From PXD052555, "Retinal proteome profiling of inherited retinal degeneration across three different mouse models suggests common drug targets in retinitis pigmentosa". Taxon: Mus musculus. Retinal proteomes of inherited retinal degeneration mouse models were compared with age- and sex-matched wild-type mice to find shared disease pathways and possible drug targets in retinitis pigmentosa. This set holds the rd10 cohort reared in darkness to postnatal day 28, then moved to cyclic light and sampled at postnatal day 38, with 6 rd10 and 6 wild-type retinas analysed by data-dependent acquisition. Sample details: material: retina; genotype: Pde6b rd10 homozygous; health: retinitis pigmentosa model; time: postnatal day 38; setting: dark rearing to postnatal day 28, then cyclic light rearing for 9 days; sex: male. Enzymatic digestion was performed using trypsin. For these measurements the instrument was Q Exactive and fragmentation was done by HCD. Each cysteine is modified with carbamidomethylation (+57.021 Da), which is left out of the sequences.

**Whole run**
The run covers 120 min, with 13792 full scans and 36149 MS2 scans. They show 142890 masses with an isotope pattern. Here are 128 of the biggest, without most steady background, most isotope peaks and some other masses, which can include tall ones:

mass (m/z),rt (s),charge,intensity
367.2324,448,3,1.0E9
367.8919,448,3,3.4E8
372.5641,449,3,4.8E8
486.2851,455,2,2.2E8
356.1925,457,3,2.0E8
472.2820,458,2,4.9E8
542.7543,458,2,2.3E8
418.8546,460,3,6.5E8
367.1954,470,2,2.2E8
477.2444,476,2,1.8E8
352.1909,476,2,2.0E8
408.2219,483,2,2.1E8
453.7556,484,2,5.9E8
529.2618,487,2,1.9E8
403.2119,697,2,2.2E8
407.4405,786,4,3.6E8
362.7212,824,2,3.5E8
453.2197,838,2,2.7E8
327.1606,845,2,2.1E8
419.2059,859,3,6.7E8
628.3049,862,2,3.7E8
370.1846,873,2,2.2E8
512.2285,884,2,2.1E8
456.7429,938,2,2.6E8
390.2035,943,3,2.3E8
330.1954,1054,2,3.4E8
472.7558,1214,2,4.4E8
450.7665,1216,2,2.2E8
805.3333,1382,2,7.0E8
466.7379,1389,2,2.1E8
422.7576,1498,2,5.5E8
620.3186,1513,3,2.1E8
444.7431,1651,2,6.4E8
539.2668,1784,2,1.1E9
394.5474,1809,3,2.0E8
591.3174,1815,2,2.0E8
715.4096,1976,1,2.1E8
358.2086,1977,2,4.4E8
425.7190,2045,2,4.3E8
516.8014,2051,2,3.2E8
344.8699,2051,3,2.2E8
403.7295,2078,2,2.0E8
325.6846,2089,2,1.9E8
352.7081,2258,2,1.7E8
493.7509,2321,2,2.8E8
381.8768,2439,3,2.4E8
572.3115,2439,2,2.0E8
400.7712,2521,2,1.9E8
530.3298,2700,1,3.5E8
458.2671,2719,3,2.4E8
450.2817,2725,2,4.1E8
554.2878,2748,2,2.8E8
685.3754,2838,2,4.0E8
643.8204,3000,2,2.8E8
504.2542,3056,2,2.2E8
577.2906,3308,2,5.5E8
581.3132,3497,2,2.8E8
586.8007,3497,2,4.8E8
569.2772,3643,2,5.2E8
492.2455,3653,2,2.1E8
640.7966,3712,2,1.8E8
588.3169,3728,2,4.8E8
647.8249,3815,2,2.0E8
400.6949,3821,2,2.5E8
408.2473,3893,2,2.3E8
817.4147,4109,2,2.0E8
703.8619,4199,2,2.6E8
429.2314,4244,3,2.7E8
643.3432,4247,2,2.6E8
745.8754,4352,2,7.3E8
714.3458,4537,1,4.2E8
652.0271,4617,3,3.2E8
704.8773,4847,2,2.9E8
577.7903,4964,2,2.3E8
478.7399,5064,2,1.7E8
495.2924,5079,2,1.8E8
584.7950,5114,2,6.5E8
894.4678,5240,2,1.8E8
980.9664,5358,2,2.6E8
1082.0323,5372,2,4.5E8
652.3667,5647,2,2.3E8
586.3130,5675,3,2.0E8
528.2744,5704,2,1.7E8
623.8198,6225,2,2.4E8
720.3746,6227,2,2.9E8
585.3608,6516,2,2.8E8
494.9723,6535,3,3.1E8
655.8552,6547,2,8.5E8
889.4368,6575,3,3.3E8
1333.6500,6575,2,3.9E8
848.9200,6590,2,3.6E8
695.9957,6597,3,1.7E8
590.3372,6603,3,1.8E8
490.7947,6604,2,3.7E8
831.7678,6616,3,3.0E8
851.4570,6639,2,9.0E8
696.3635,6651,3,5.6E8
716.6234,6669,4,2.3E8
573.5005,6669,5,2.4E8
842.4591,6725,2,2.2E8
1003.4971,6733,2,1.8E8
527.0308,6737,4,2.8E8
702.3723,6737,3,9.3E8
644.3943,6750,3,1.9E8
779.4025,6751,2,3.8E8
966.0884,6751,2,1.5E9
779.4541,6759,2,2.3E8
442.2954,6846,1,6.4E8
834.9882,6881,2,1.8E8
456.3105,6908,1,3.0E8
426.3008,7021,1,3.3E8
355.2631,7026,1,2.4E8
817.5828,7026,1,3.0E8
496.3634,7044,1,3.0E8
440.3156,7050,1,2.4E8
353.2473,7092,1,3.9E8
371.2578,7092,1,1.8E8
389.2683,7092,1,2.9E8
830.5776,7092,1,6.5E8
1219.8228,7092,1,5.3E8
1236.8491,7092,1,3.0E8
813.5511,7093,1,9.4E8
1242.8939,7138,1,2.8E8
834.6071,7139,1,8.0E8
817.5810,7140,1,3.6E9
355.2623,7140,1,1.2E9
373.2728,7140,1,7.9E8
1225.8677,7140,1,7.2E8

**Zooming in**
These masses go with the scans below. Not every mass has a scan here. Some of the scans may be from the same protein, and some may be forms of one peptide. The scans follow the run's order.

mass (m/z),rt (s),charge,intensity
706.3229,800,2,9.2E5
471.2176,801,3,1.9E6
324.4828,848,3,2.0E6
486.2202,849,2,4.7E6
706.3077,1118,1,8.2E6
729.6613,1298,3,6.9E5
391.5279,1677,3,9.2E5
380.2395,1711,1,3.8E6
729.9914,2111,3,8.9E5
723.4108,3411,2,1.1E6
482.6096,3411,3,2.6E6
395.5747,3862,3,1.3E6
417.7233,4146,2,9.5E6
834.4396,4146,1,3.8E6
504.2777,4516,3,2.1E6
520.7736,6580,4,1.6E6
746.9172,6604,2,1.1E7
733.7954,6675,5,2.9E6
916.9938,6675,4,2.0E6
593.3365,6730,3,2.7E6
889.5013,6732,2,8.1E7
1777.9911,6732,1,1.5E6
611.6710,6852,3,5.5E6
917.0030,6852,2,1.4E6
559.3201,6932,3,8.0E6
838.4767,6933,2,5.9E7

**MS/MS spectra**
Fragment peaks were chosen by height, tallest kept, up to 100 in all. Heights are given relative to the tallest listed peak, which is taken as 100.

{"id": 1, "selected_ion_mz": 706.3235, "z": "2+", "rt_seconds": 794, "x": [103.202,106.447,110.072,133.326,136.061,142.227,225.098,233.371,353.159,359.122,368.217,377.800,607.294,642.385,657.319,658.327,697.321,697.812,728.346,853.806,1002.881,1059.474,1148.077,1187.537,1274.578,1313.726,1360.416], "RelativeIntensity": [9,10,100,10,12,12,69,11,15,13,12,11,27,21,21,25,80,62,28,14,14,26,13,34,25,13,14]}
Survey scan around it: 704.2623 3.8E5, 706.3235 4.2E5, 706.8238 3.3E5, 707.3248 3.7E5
Interpreted peaks:
657.32 → y5
728.35 → y6
1059.47 → y9
1187.54 → y10
1274.58 → y11
225.10 → b2
353.16 → b3
697.32 → precursor-H2O++
697.81 → precursor-NH3++
110.07 → imm. H
Possible identities:
1) HSQTTEAPQCPR 0.90

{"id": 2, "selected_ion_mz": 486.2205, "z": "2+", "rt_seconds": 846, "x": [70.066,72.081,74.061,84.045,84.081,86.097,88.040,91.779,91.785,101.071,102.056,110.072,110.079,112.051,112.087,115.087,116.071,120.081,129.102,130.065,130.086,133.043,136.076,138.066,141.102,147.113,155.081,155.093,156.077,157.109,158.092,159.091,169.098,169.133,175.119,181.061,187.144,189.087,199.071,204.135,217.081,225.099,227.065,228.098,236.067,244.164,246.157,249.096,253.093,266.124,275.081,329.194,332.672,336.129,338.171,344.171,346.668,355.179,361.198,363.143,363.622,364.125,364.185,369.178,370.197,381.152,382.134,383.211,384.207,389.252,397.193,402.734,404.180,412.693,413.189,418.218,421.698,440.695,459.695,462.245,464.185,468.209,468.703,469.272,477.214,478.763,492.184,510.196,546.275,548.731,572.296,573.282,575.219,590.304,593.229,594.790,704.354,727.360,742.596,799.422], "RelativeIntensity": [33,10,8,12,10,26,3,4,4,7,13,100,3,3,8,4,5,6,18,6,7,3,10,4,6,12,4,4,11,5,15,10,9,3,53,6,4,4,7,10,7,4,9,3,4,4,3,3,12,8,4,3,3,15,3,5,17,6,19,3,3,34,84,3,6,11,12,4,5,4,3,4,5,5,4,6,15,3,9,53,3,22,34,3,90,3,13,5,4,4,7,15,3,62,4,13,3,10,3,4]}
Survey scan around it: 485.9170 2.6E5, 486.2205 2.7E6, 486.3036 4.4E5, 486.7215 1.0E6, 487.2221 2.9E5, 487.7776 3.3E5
Interpreted peaks:
175.12 → y1
361.20 → y2
462.25 → y3
590.30 → y4
727.36 → y5
364.19 → y5++
421.70 → y6++
382.13 → b3
510.20 → b4
157.11 → y1-H2O
158.09 → y1-NH3
344.17 → y2-NH3
572.30 → y4-H2O
573.28 → y4-NH3
355.18 → y5-H2O++
412.69 → y6-H2O++
413.19 → y6-NH3++
227.07 → b2-H2O
364.13 → b3-H2O
492.18 → b4-H2O
593.23 → b5-H2O
102.06 → a1
217.08 → a2
477.21 → precursor-H2O++
225.10 → int. DH-CO
253.09 → int. DH
266.12 → int. HQ
381.15 → int. DHQ
74.06 → imm. T
84.05 → imm. E-H2O
88.04 → imm. D
101.07 → imm. Q
110.07 → imm. H
112.09 → imm. R-NH3
159.09 → imm. W
Possible identities:
1) EDHQTWR 0.99

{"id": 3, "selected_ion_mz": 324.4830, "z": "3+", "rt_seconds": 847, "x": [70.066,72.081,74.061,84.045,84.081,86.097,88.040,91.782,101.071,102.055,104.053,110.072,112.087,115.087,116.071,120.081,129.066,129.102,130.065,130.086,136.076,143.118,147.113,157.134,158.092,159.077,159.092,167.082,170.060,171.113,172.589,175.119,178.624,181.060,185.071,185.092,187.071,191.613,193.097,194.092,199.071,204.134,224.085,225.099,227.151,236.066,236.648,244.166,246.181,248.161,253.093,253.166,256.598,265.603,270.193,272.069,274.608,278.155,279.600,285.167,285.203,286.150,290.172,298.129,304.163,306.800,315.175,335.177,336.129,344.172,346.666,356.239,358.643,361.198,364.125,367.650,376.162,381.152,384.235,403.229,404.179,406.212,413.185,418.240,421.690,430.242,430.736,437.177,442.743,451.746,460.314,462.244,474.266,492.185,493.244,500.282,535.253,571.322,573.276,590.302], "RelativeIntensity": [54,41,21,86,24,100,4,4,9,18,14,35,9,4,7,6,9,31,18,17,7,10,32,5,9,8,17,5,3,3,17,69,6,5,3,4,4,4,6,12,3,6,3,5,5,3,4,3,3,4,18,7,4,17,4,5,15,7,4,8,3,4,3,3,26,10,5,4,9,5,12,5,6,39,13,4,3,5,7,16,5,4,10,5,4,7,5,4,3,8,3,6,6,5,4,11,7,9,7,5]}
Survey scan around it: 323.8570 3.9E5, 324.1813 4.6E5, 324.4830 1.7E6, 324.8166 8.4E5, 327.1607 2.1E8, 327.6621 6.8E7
The same neutral mass as scan 2, at another charge and at about the same time. The peaks in common include scan 2's y1, y2, y3 and y4.
Interpreted peaks:
175.12 → y1
361.20 → y2
462.24 → y3
590.30 → y4
158.09 → y1-NH3
344.17 → y2-NH3
172.59 → y2-NH3++
573.28 → y4-NH3
413.19 → y6-NH3++
364.13 → b3-H2O
492.19 → b4-H2O
102.06 → a1
381.15 → int. DHQ
74.06 → imm. T
84.05 → imm. E-H2O
88.04 → imm. D
101.07 → imm. Q
110.07 → imm. H
112.09 → imm. R-NH3
159.09 → imm. W
Possible identities:
1) EDHQTWR 0.95

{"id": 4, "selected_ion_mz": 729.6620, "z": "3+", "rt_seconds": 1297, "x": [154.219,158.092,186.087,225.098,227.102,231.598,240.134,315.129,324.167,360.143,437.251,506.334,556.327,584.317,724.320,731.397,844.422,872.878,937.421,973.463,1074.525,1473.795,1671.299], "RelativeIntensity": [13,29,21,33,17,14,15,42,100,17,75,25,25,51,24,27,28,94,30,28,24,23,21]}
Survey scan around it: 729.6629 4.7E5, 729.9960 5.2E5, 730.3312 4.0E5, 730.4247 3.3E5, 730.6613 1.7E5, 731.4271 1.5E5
Interpreted peaks:
844.42 → y7
973.46 → y8
1074.53 → y9
872.88 → y15++
186.09 → b2
315.13 → b3
158.09 → a2
360.14 → int. TEE
Possible identities:
1) NAEKPEEEDATEEDRPAEK 0.90

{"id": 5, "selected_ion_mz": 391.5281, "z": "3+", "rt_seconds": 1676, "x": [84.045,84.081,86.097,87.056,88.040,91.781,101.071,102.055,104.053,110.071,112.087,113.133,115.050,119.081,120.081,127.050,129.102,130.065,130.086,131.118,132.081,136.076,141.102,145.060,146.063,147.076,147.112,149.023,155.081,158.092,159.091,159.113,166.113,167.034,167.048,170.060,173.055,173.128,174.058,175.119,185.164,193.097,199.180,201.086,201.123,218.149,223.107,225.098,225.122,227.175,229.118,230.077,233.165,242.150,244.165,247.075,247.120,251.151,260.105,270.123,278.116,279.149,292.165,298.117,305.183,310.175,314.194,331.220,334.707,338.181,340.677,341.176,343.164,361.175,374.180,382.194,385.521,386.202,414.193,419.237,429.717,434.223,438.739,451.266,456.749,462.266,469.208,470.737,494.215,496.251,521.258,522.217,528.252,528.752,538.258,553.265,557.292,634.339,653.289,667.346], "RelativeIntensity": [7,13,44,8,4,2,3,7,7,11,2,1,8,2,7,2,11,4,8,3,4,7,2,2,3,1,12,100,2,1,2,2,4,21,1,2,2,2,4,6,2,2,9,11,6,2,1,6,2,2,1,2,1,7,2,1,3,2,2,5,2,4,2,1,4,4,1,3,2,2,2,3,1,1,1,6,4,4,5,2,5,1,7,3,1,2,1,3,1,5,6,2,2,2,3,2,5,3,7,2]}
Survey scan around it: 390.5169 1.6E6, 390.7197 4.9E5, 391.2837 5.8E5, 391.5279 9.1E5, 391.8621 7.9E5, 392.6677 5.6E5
Interpreted peaks:
147.11 → y1
218.15 → y2
305.18 → y3
434.22 → y4
521.26 → y5
634.34 → y6
386.20 → y7++
429.72 → y8++
270.12 → b4++
129.10 → y1-H2O
130.09 → y1-NH3
201.12 → y2-NH3
298.12 → b2-NH3
361.18 → b6-H2O++
469.21 → b8-H2O++
101.07 → a1
374.18 → a3
385.52 → precursor-H2O+++
338.18 → int. SHI
84.05 → imm. E-H2O
84.08 → imm. K-NH3
86.10 → imm. L/I
102.06 → imm. E
110.07 → imm. H
159.09 → imm. W
Possible identities:
1) QWSHISESAK 0.99

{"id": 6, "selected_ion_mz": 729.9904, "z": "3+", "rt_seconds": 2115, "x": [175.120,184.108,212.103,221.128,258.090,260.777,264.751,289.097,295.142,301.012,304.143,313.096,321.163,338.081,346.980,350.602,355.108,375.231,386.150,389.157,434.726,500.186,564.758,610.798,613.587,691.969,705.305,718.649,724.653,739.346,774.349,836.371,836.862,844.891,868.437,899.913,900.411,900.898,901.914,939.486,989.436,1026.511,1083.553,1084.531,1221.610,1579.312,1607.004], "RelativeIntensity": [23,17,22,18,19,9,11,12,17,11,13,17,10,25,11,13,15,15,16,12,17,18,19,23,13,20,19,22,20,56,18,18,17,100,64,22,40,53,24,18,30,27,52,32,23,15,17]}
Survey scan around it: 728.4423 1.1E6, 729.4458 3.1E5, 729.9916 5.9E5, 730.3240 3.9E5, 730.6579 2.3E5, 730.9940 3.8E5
Interpreted peaks:
175.12 → y1
375.23 → y3
868.44 → y7
434.73 → y7++
939.49 → y8
1026.51 → y9
1083.55 → y10
610.80 → y11++
739.35 → y13++
844.89 → y15++
212.10 → b2
500.19 → b4
836.37 → y15-NH3++
899.91 → y16-H2O++
900.41 → y16-NH3++
355.11 → b3-NH3
184.11 → a2
258.09 → int. PC
289.10 → int. CQ
386.15 → int. PCQ
Possible identities:
1) NPCQPNPCHGSAPCHVLSR 0.99

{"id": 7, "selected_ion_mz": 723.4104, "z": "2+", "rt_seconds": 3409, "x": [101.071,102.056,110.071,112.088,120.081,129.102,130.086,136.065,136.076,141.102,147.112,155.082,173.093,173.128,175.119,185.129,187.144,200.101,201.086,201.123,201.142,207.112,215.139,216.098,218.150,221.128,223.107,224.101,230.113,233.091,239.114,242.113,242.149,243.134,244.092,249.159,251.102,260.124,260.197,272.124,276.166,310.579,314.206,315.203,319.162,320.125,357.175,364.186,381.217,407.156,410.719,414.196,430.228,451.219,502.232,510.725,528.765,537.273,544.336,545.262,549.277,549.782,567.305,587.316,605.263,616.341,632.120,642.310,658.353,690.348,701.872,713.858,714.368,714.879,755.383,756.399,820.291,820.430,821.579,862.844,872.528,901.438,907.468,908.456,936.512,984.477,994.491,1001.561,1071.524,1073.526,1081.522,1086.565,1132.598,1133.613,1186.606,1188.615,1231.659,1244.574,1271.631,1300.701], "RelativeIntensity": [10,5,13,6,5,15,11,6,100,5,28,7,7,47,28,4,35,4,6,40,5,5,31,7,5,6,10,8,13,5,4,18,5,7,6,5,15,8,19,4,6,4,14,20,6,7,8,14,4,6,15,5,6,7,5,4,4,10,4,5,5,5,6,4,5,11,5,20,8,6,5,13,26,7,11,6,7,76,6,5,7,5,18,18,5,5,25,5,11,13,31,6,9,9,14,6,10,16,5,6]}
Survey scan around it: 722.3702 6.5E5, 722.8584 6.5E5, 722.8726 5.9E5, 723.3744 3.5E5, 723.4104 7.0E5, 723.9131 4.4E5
Interpreted peaks:
147.11 → y1
260.20 → y2
872.53 → y7
1001.56 → y8
1132.60 → y9
1231.66 → y10
616.34 → y10++
215.14 → b2
314.21 → b3
1073.53 → b9
537.27 → b9++
1186.61 → b10
129.10 → y1-H2O
130.09 → y1-NH3
528.77 → b9-NH3++
187.14 → a2
714.88 → precursor-NH3++
101.07 → imm. Q
102.06 → imm. E
112.09 → imm. R-NH3
Possible identities:
1) TLVMEQRSQILK 0.99
Likely also present: SLYSSSPGGAYVTR (2+, m/z 722.85): y1 175.12, b2 201.12, y2 276.17, b3 364.19, b4 451.22, y8 820.43, y10 994.49, y11 1081.52

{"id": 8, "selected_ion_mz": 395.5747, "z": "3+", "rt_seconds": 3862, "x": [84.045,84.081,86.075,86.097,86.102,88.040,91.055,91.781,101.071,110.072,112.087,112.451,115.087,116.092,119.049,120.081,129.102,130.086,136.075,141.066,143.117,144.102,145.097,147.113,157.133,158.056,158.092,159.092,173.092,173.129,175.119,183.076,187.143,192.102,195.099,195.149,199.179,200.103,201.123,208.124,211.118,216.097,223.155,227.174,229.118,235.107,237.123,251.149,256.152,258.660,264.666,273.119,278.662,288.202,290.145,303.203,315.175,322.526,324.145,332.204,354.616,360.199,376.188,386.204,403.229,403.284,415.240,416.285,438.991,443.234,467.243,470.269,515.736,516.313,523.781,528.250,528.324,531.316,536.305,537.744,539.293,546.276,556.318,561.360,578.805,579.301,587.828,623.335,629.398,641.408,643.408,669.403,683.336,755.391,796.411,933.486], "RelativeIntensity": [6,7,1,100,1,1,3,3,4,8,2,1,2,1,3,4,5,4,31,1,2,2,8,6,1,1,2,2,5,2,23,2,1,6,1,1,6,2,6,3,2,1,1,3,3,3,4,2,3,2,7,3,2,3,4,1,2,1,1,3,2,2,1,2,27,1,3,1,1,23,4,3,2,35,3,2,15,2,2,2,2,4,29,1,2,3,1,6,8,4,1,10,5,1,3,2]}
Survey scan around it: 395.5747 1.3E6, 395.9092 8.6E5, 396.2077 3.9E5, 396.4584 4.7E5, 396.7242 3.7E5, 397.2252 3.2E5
Interpreted peaks:
175.12 → y1
290.15 → y2
403.23 → y3
516.31 → y4
258.66 → y4++
629.40 → y5
315.18 → b3
158.09 → b3++
443.23 → b4
556.32 → b5
278.66 → b5++
669.40 → b6
273.12 → y2-NH3
386.20 → y3-NH3
211.12 → b2-NH3
539.29 → b5-NH3
415.24 → a4
528.32 → a5
641.41 → a6
199.18 → int. LL-CO
201.12 → int. LD-CO
216.10 → int. SQ
227.17 → int. LL
229.12 → int. LD
84.05 → imm. Q-NH3
86.10 → imm. L/I
88.04 → imm. D
101.07 → imm. Q
112.09 → imm. R-NH3
Possible identities:
1) ARSQLLILDR 0.99

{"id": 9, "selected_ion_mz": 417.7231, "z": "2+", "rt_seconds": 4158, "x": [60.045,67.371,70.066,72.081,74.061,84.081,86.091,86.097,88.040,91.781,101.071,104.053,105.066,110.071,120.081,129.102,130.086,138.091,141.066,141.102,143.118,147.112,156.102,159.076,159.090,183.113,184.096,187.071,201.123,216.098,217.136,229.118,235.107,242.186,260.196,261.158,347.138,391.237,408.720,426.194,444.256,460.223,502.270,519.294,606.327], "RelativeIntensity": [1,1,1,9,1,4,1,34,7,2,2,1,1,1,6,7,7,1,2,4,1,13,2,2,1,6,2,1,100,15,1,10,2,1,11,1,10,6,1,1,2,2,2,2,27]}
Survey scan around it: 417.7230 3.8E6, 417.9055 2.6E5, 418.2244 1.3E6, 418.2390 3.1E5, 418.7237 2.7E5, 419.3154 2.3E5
Interpreted peaks:
147.11 → y1
260.20 → y2
391.24 → y3
519.29 → y4
606.33 → y5
229.12 → b2
129.10 → y1-H2O
130.09 → y1-NH3
242.19 → y2-H2O
502.27 → y4-NH3
426.19 → b4-H2O
88.04 → a1
201.12 → a2
408.72 → precursor-H2O++
216.10 → int. SQ
347.14 → int. SQM
460.22 → int. LSQM
60.05 → imm. S
84.08 → imm. K-NH3
86.10 → imm. L/I
101.07 → imm. Q
104.05 → imm. M
Possible identities:
1) DLSQMLK 0.90

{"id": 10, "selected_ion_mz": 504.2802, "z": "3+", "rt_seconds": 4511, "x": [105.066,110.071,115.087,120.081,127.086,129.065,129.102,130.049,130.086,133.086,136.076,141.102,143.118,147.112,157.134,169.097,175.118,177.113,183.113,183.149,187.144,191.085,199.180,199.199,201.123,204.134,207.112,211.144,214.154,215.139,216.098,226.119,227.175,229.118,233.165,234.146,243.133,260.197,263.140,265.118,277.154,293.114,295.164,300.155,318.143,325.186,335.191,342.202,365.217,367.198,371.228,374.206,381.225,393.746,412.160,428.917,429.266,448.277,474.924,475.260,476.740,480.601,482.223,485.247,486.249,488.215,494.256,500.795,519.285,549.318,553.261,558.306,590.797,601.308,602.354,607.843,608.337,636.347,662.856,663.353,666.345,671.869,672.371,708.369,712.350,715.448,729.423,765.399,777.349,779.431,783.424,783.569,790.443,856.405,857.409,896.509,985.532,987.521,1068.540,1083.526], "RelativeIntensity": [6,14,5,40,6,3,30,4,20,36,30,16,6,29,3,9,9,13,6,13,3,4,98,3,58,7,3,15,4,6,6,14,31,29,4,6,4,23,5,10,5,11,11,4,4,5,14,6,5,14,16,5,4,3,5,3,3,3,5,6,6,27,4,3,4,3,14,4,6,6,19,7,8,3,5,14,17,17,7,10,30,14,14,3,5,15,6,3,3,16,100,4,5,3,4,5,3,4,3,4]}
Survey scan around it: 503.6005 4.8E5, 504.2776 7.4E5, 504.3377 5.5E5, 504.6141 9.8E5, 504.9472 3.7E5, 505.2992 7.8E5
Interpreted peaks:
147.11 → y1
260.20 → y2
393.75 → y7++
500.80 → y9++
558.31 → y10++
607.84 → y11++
671.87 → y12++
480.60 → y13+++
169.10 → b2
129.10 → y1-H2O
130.09 → y1-NH3
371.23 → y3-H2O
663.35 → y12-NH3++
141.10 → a2
672.37 → y12++ M+1
Possible identities:
1) APQVDVDRAVAELK 0.90

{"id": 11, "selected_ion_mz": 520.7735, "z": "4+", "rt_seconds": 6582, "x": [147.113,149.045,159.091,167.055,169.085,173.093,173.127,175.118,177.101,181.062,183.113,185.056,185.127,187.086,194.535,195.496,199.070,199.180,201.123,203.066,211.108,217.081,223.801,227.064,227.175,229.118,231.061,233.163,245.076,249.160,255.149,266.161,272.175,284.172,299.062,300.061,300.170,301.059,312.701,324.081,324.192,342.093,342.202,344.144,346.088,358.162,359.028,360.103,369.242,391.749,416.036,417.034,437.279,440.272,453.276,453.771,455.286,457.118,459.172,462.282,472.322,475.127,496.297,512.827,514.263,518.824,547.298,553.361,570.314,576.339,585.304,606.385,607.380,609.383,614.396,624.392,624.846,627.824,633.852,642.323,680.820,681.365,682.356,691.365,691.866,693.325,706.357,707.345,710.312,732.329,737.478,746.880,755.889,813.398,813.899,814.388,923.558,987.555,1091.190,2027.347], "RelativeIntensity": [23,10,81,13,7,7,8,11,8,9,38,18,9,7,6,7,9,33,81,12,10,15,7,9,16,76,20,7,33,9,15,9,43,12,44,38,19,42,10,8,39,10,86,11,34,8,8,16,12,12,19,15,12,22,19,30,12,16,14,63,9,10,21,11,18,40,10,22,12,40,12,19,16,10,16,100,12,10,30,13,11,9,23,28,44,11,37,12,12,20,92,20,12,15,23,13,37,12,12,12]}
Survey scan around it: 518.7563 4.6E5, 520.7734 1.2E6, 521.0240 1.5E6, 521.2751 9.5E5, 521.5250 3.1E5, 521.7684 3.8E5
Interpreted peaks:
147.11 → y1
284.17 → y2
440.27 → y3
553.36 → y4
624.39 → y5
312.70 → y5++
737.48 → y6
369.24 → y6++
923.56 → y7
462.28 → y7++
518.82 → y8++
576.34 → y9++
633.85 → y10++
691.37 → y11++
755.89 → y12++
813.40 → y13++
229.12 → b2
342.20 → b3
455.29 → b4
570.31 → b5
814.39 → b7
266.16 → y2-H2O
453.77 → y7-NH3++
624.85 → y10-H2O++
682.36 → y11-H2O++
746.88 → y12-H2O++
211.11 → b2-H2O
324.19 → b3-H2O
437.28 → b4-H2O
201.12 → a2
185.13 → int. IA
199.18 → int. LL-CO
203.07 → int. DD-CO
217.08 → int. DE-CO
227.18 → int. LL
231.06 → int. DD
245.08 → int. DE
272.18 → int. LW-CO
300.17 → int. LW
342.09 → int. DED-H2O
344.14 → int. DDL
346.09 → int. DDD
358.16 → int. LDE
360.10 → int. DED
459.17 → int. DDDL
159.09 → imm. W
691.87 → y11++ M+1
813.90 → y13++ M+1
Possible identities:
1) EVLLDEDDDLWIALRHK 0.99

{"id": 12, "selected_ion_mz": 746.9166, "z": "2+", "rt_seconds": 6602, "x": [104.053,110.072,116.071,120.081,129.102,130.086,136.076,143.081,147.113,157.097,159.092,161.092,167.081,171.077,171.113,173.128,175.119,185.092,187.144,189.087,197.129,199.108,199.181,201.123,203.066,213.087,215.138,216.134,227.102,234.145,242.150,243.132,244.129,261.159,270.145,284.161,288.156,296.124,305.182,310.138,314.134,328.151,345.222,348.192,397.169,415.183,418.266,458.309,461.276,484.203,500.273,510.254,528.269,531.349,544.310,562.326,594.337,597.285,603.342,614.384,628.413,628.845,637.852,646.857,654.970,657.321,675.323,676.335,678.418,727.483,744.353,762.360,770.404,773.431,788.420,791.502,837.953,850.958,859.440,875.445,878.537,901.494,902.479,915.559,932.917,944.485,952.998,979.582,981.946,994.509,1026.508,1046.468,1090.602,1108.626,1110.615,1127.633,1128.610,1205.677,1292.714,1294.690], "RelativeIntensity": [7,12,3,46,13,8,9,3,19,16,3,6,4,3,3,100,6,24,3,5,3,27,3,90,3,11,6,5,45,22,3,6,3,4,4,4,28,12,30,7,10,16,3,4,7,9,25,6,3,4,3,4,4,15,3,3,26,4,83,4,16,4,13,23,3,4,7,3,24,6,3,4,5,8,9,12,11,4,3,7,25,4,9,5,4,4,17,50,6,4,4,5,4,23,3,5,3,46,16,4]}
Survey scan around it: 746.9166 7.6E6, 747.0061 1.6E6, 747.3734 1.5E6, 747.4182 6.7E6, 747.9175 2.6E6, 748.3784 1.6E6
Interpreted peaks:
147.11 → y1
234.15 → y2
305.18 → y3
418.27 → y4
531.35 → y5
678.42 → y6
791.50 → y7
878.54 → y8
979.58 → y9
1108.63 → y10
1205.68 → y11
603.34 → y11++
1292.71 → y12
646.86 → y12++
201.12 → b2
288.16 → b3
129.10 → y1-H2O
130.09 → y1-NH3
216.13 → y2-H2O
594.34 → y11-H2O++
637.85 → y12-H2O++
270.15 → b3-H2O
597.29 → b6-H2O
173.13 → a2
157.10 → int. SP-CO
161.09 → int. TS-CO
167.08 → int. SP-H2O
171.08 → int. TS-H2O
185.09 → int. SP
189.09 → int. TS
199.11 → int. PE-CO
227.10 → int. PE
261.16 → int. LF
296.12 → int. SPE-H2O
310.14 → int. PET-H2O
314.13 → int. SPE
328.15 → int. PET
348.19 → int. SLF
415.18 → int. SPET
461.28 → int. SLFI
528.27 → int. PETSL
120.08 → imm. F
Possible identities:
1) SLSPETSLFIIASK 0.99

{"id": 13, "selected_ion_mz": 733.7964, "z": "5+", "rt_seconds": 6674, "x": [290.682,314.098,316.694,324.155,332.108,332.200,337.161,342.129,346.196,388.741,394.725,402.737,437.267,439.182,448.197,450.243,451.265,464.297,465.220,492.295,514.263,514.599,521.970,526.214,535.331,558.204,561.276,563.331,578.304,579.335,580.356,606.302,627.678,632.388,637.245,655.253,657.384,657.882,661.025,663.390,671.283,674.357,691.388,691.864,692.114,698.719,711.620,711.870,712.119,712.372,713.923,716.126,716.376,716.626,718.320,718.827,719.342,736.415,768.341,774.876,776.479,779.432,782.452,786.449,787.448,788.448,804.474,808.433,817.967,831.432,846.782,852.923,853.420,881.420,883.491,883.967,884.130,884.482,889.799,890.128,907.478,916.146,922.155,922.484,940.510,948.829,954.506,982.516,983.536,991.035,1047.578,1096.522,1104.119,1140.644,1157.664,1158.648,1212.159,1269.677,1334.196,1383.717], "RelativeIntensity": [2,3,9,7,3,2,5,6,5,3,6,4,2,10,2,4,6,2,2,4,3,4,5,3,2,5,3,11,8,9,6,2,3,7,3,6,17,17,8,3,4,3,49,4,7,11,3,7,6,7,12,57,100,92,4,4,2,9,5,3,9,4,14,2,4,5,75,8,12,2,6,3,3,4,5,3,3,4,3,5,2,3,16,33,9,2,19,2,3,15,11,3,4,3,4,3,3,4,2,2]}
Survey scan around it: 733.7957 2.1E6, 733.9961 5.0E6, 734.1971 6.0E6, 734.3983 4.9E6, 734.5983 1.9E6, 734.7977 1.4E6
Interpreted peaks:
632.39 → y5
316.69 → y5++
1157.66 → y10
579.34 → y10++
657.38 → y12++
713.92 → y13++
782.45 → y14++
521.97 → y14+++
817.97 → y15++
883.49 → y16++
940.51 → y17++
991.04 → y18++
661.03 → y18+++
1047.58 → y19++
698.72 → y19+++
1104.12 → y20++
736.42 → y20+++
779.43 → y21+++
1212.16 → y22++
808.43 → y22+++
1269.68 → y23++
846.78 → y23+++
1334.20 → y24++
889.80 → y24+++
922.16 → y25+++
954.51 → y26+++
492.30 → b4
563.33 → b5
691.39 → b6
346.20 → b6++
804.47 → b7
402.74 → b7++
451.27 → b8++
831.43 → y7-NH3
1140.64 → y10-NH3
982.52 → y18-NH3++
674.36 → b6-NH3
787.45 → b7-NH3
464.30 → a4
535.33 → a5
663.39 → a6
776.48 → a7
314.10 → int. EDS-H2O
324.16 → int. PPE
332.11 → int. EDS
337.16 → int. QHA
342.13 → int. PED
439.18 → int. PPED
450.24 → int. IQHA
465.22 → int. QHAQ
526.21 → int. PPEDS
558.20 → int. PEDSE
655.25 → int. PPEDSE
657.88 → y12++ M+1
890.13 → y24+++ M+1
922.48 → y25+++ M+1
Possible identities:
1) LIQHAQIPPEDSEIITNMAHLGVPIVTDSTLRR 0.99

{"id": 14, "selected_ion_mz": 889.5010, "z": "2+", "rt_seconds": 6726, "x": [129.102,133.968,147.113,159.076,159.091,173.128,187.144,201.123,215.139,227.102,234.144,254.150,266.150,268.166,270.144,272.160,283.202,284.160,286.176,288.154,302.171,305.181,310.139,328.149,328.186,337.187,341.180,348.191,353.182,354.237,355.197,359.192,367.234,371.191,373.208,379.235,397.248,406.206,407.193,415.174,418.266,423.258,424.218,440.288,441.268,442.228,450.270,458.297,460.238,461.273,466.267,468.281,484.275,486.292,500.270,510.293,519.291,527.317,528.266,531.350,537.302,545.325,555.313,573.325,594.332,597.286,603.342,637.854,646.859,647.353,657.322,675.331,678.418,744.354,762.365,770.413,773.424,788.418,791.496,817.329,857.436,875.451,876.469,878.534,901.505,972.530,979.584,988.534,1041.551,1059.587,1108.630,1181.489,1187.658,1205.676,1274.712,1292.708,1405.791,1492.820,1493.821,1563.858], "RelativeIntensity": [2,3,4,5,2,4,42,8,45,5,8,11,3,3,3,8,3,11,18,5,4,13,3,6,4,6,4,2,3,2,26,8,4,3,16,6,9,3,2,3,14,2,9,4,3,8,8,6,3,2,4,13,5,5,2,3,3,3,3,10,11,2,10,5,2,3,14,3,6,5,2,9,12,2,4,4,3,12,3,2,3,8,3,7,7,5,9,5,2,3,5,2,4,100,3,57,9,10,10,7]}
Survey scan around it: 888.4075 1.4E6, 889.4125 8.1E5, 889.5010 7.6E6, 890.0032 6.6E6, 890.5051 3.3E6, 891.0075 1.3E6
Relative to scan 12, this peptide measures about 285.17 Da heavier. The peaks in common include that scan's y7, y8, y9, y10, y11, y11++, y12 and y12++. Moved by the same mass: scan 12's b2 to 486.29 (b5 here), b3 to 573.33 (b6 here).
Interpreted peaks:
147.11 → y1
234.14 → y2
305.18 → y3
418.27 → y4
531.35 → y5
678.42 → y6
791.50 → y7
878.53 → y8
979.58 → y9
1108.63 → y10
1205.68 → y11
603.34 → y11++
1292.71 → y12
646.86 → y12++
1405.79 → y13
1492.82 → y14
1563.86 → y15
215.14 → b2
286.18 → b3
373.21 → b4
486.29 → b5
573.33 → b6
129.10 → y1-H2O
288.15 → y3-NH3
1187.66 → y11-H2O
594.33 → y11-H2O++
637.85 → y12-H2O++
773.42 → y15-H2O++
268.17 → b3-H2O
355.20 → b4-H2O
468.28 → b5-H2O
555.31 → b6-H2O
187.14 → a2
458.30 → a5
545.33 → a6
159.08 → int. AS
173.13 → int. SL-CO
201.12 → int. SL
227.10 → int. PE
254.15 → int. LAS-H2O
272.16 → int. LAS
284.16 → int. TSL-H2O
302.17 → int. TSL
310.14 → int. PET-H2O
328.15 → int. PET
348.19 → int. SLF
359.19 → int. ASLS
461.27 → int. SLFI
528.27 → int. PETSL
675.33 → int. PETSLF
1493.82 → y14 M+1
Possible identities:
1) TLASLSPETSLFIIASK 0.99

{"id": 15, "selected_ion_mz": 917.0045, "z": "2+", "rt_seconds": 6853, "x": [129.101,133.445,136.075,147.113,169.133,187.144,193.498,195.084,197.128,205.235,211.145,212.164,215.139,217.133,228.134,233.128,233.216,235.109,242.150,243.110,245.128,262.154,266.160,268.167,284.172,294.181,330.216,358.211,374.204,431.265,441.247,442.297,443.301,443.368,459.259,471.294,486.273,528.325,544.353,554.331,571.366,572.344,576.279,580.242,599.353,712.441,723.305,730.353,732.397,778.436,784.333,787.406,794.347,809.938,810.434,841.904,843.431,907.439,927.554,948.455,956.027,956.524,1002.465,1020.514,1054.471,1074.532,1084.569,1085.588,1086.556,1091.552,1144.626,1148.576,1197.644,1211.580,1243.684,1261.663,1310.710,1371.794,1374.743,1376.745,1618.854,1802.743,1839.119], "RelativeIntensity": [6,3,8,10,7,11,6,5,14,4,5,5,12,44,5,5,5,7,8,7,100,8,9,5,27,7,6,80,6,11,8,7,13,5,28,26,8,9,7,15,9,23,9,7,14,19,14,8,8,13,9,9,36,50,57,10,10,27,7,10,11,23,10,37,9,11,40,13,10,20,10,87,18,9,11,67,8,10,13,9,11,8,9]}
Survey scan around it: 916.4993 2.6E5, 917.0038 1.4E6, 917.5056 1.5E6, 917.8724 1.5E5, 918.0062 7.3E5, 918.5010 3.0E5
Interpreted peaks:
147.11 → y1
284.17 → y2
576.28 → y4
723.31 → y5
794.35 → y6
907.44 → y7
1020.51 → y8
1091.55 → y9
1148.58 → y10
1261.66 → y11
1374.74 → y12
1618.85 → y14
809.94 → y14++
215.14 → b2
459.26 → b4
572.34 → b5
129.10 → y1-H2O
266.16 → y2-H2O
730.35 → y6-CH4SO
843.43 → y7-CH4SO
956.52 → y8-CH4SO
1074.53 → y9-NH3
197.13 → b2-H2O
294.18 → b3-H2O
441.25 → b4-H2O
554.33 → b5-H2O
187.14 → a2
431.27 → a4
217.13 → int. PF-CO
242.15 → int. LGA
245.13 → int. PF
358.21 → int. PFI
471.29 → int. PFIL
599.35 → int. PFILGA
136.08 → imm. Y
810.43 → y14++ M+1
Possible identities:
1) LTPFILGALIAM[+15.9949]YEHK 0.99

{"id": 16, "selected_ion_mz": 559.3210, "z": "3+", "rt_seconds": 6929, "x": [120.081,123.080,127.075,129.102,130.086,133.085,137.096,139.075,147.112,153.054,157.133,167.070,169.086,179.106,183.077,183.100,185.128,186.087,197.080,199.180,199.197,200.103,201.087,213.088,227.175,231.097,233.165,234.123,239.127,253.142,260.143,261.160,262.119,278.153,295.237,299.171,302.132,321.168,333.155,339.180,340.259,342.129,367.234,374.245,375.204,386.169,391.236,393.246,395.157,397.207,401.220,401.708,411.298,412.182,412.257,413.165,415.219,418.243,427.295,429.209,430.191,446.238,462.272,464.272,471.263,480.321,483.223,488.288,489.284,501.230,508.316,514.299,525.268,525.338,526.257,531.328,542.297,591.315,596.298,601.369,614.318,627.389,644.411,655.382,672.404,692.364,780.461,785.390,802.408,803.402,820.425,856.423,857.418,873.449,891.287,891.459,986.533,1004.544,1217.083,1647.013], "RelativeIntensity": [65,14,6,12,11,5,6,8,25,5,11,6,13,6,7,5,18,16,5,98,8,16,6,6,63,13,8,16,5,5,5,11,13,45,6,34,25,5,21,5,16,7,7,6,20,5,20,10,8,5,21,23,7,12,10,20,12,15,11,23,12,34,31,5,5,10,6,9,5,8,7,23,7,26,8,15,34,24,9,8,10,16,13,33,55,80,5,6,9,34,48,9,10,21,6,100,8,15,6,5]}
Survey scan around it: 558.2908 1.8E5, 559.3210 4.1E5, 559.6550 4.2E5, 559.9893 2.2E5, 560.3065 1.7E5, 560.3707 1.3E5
Interpreted peaks:
147.11 → y1
278.15 → y2
391.24 → y3
462.27 → y4
591.32 → y5
692.36 → y6
820.43 → y7
891.46 → y8
446.24 → y8++
1004.54 → y9
227.18 → b2
340.26 → b3
411.30 → b4
525.34 → b5
672.40 → b6
129.10 → y1-H2O
130.09 → y1-NH3
260.14 → y2-H2O
802.41 → y7-H2O
803.40 → y7-NH3
401.71 → y7-H2O++
873.45 → y8-H2O
986.53 → y9-H2O
508.32 → b5-NH3
655.38 → b6-NH3
199.18 → a2
644.41 → a6
157.13 → int. LA-CO
183.08 → int. EA-H2O
185.13 → int. LA
186.09 → int. AN
200.10 → int. AQ
201.09 → int. EA
213.09 → int. TE-H2O
231.10 → int. TE
233.17 → int. FL-CO
234.12 → int. NF-CO
261.16 → int. FL
262.12 → int. NF
299.17 → int. LAN
302.13 → int. TEA
333.16 → int. ANF
375.20 → int. NFL
412.26 → int. LLAN
415.22 → int. TEAL
430.19 → int. AQTE
120.08 → imm. F
Possible identities:
1) ILLANFLAQTEALMK 0.99

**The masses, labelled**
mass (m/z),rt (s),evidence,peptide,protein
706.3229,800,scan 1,HSQTTEAPQCPR,a variant or close relative of Col4a1
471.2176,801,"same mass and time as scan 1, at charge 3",HSQTTEAPQCPR,a variant or close relative of Col4a1
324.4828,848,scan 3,EDHQTWR,Slc12a5
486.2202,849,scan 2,EDHQTWR,Slc12a5
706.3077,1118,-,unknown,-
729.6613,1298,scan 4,NAEKPEEEDATEEDRPAEK,Vsx2
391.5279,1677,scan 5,QWSHISESAK,Cask
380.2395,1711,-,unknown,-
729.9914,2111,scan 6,NPCQPNPCHGSAPCHVLSR,Agrn
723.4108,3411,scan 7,TLVMEQRSQILK,Slc12a5
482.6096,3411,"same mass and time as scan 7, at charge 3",TLVMEQRSQILK,Slc12a5
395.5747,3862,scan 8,ARSQLLILDR,Stxbp1
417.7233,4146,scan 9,DLSQMLK,Stxbp1 (or a close relative)
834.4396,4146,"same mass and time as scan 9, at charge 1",DLSQMLK,Stxbp1 (or a close relative)
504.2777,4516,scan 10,APQVDVDRAVAELK,Gars1
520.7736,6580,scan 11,EVLLDEDDDLWIALRHK,Stxbp1
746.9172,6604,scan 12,SLSPETSLFIIASK,Gpi
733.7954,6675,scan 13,LIQHAQIPPEDSEIITNMAHLGVPIVTDSTLRR,Stxbp1
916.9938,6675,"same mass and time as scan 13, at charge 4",LIQHAQIPPEDSEIITNMAHLGVPIVTDSTLRR,Stxbp1
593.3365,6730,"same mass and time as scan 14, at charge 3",TLASLSPETSLFIIASK,Gpi
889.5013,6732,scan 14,TLASLSPETSLFIIASK,Gpi
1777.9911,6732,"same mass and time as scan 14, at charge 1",TLASLSPETSLFIIASK,Gpi
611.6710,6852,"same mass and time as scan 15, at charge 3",LTPFILGALIAM[+15.9949]YEHK,Gpi
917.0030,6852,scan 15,LTPFILGALIAM[+15.9949]YEHK,Gpi
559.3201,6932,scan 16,ILLANFLAQTEALMK,Gpi
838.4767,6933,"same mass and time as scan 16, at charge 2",ILLANFLAQTEALMK,Gpi

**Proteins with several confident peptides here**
- Scans 2, 3 and 7: 2 peptides of Solute carrier family 12 member 5 (Slc12a5, Q91V14). These scans cover residues 806-812 and 929-940 of its 1138 residues.
- Scans 8, 9, 11 and 13: 4 peptides of Syntaxin-binding protein 1 (Stxbp1, O08599). These scans cover residues 226-235, 278-294, 326-332 and 426-458 of its 594 residues. 1 of the peptides could also come from a close relative.
- Scans 12, 14, 15 and 16: 4 peptides of Glucose-6-phosphate isomerase (Gpi, P06745). These scans cover residues 195-211, 424-438 and 482-497 of its 558 residues.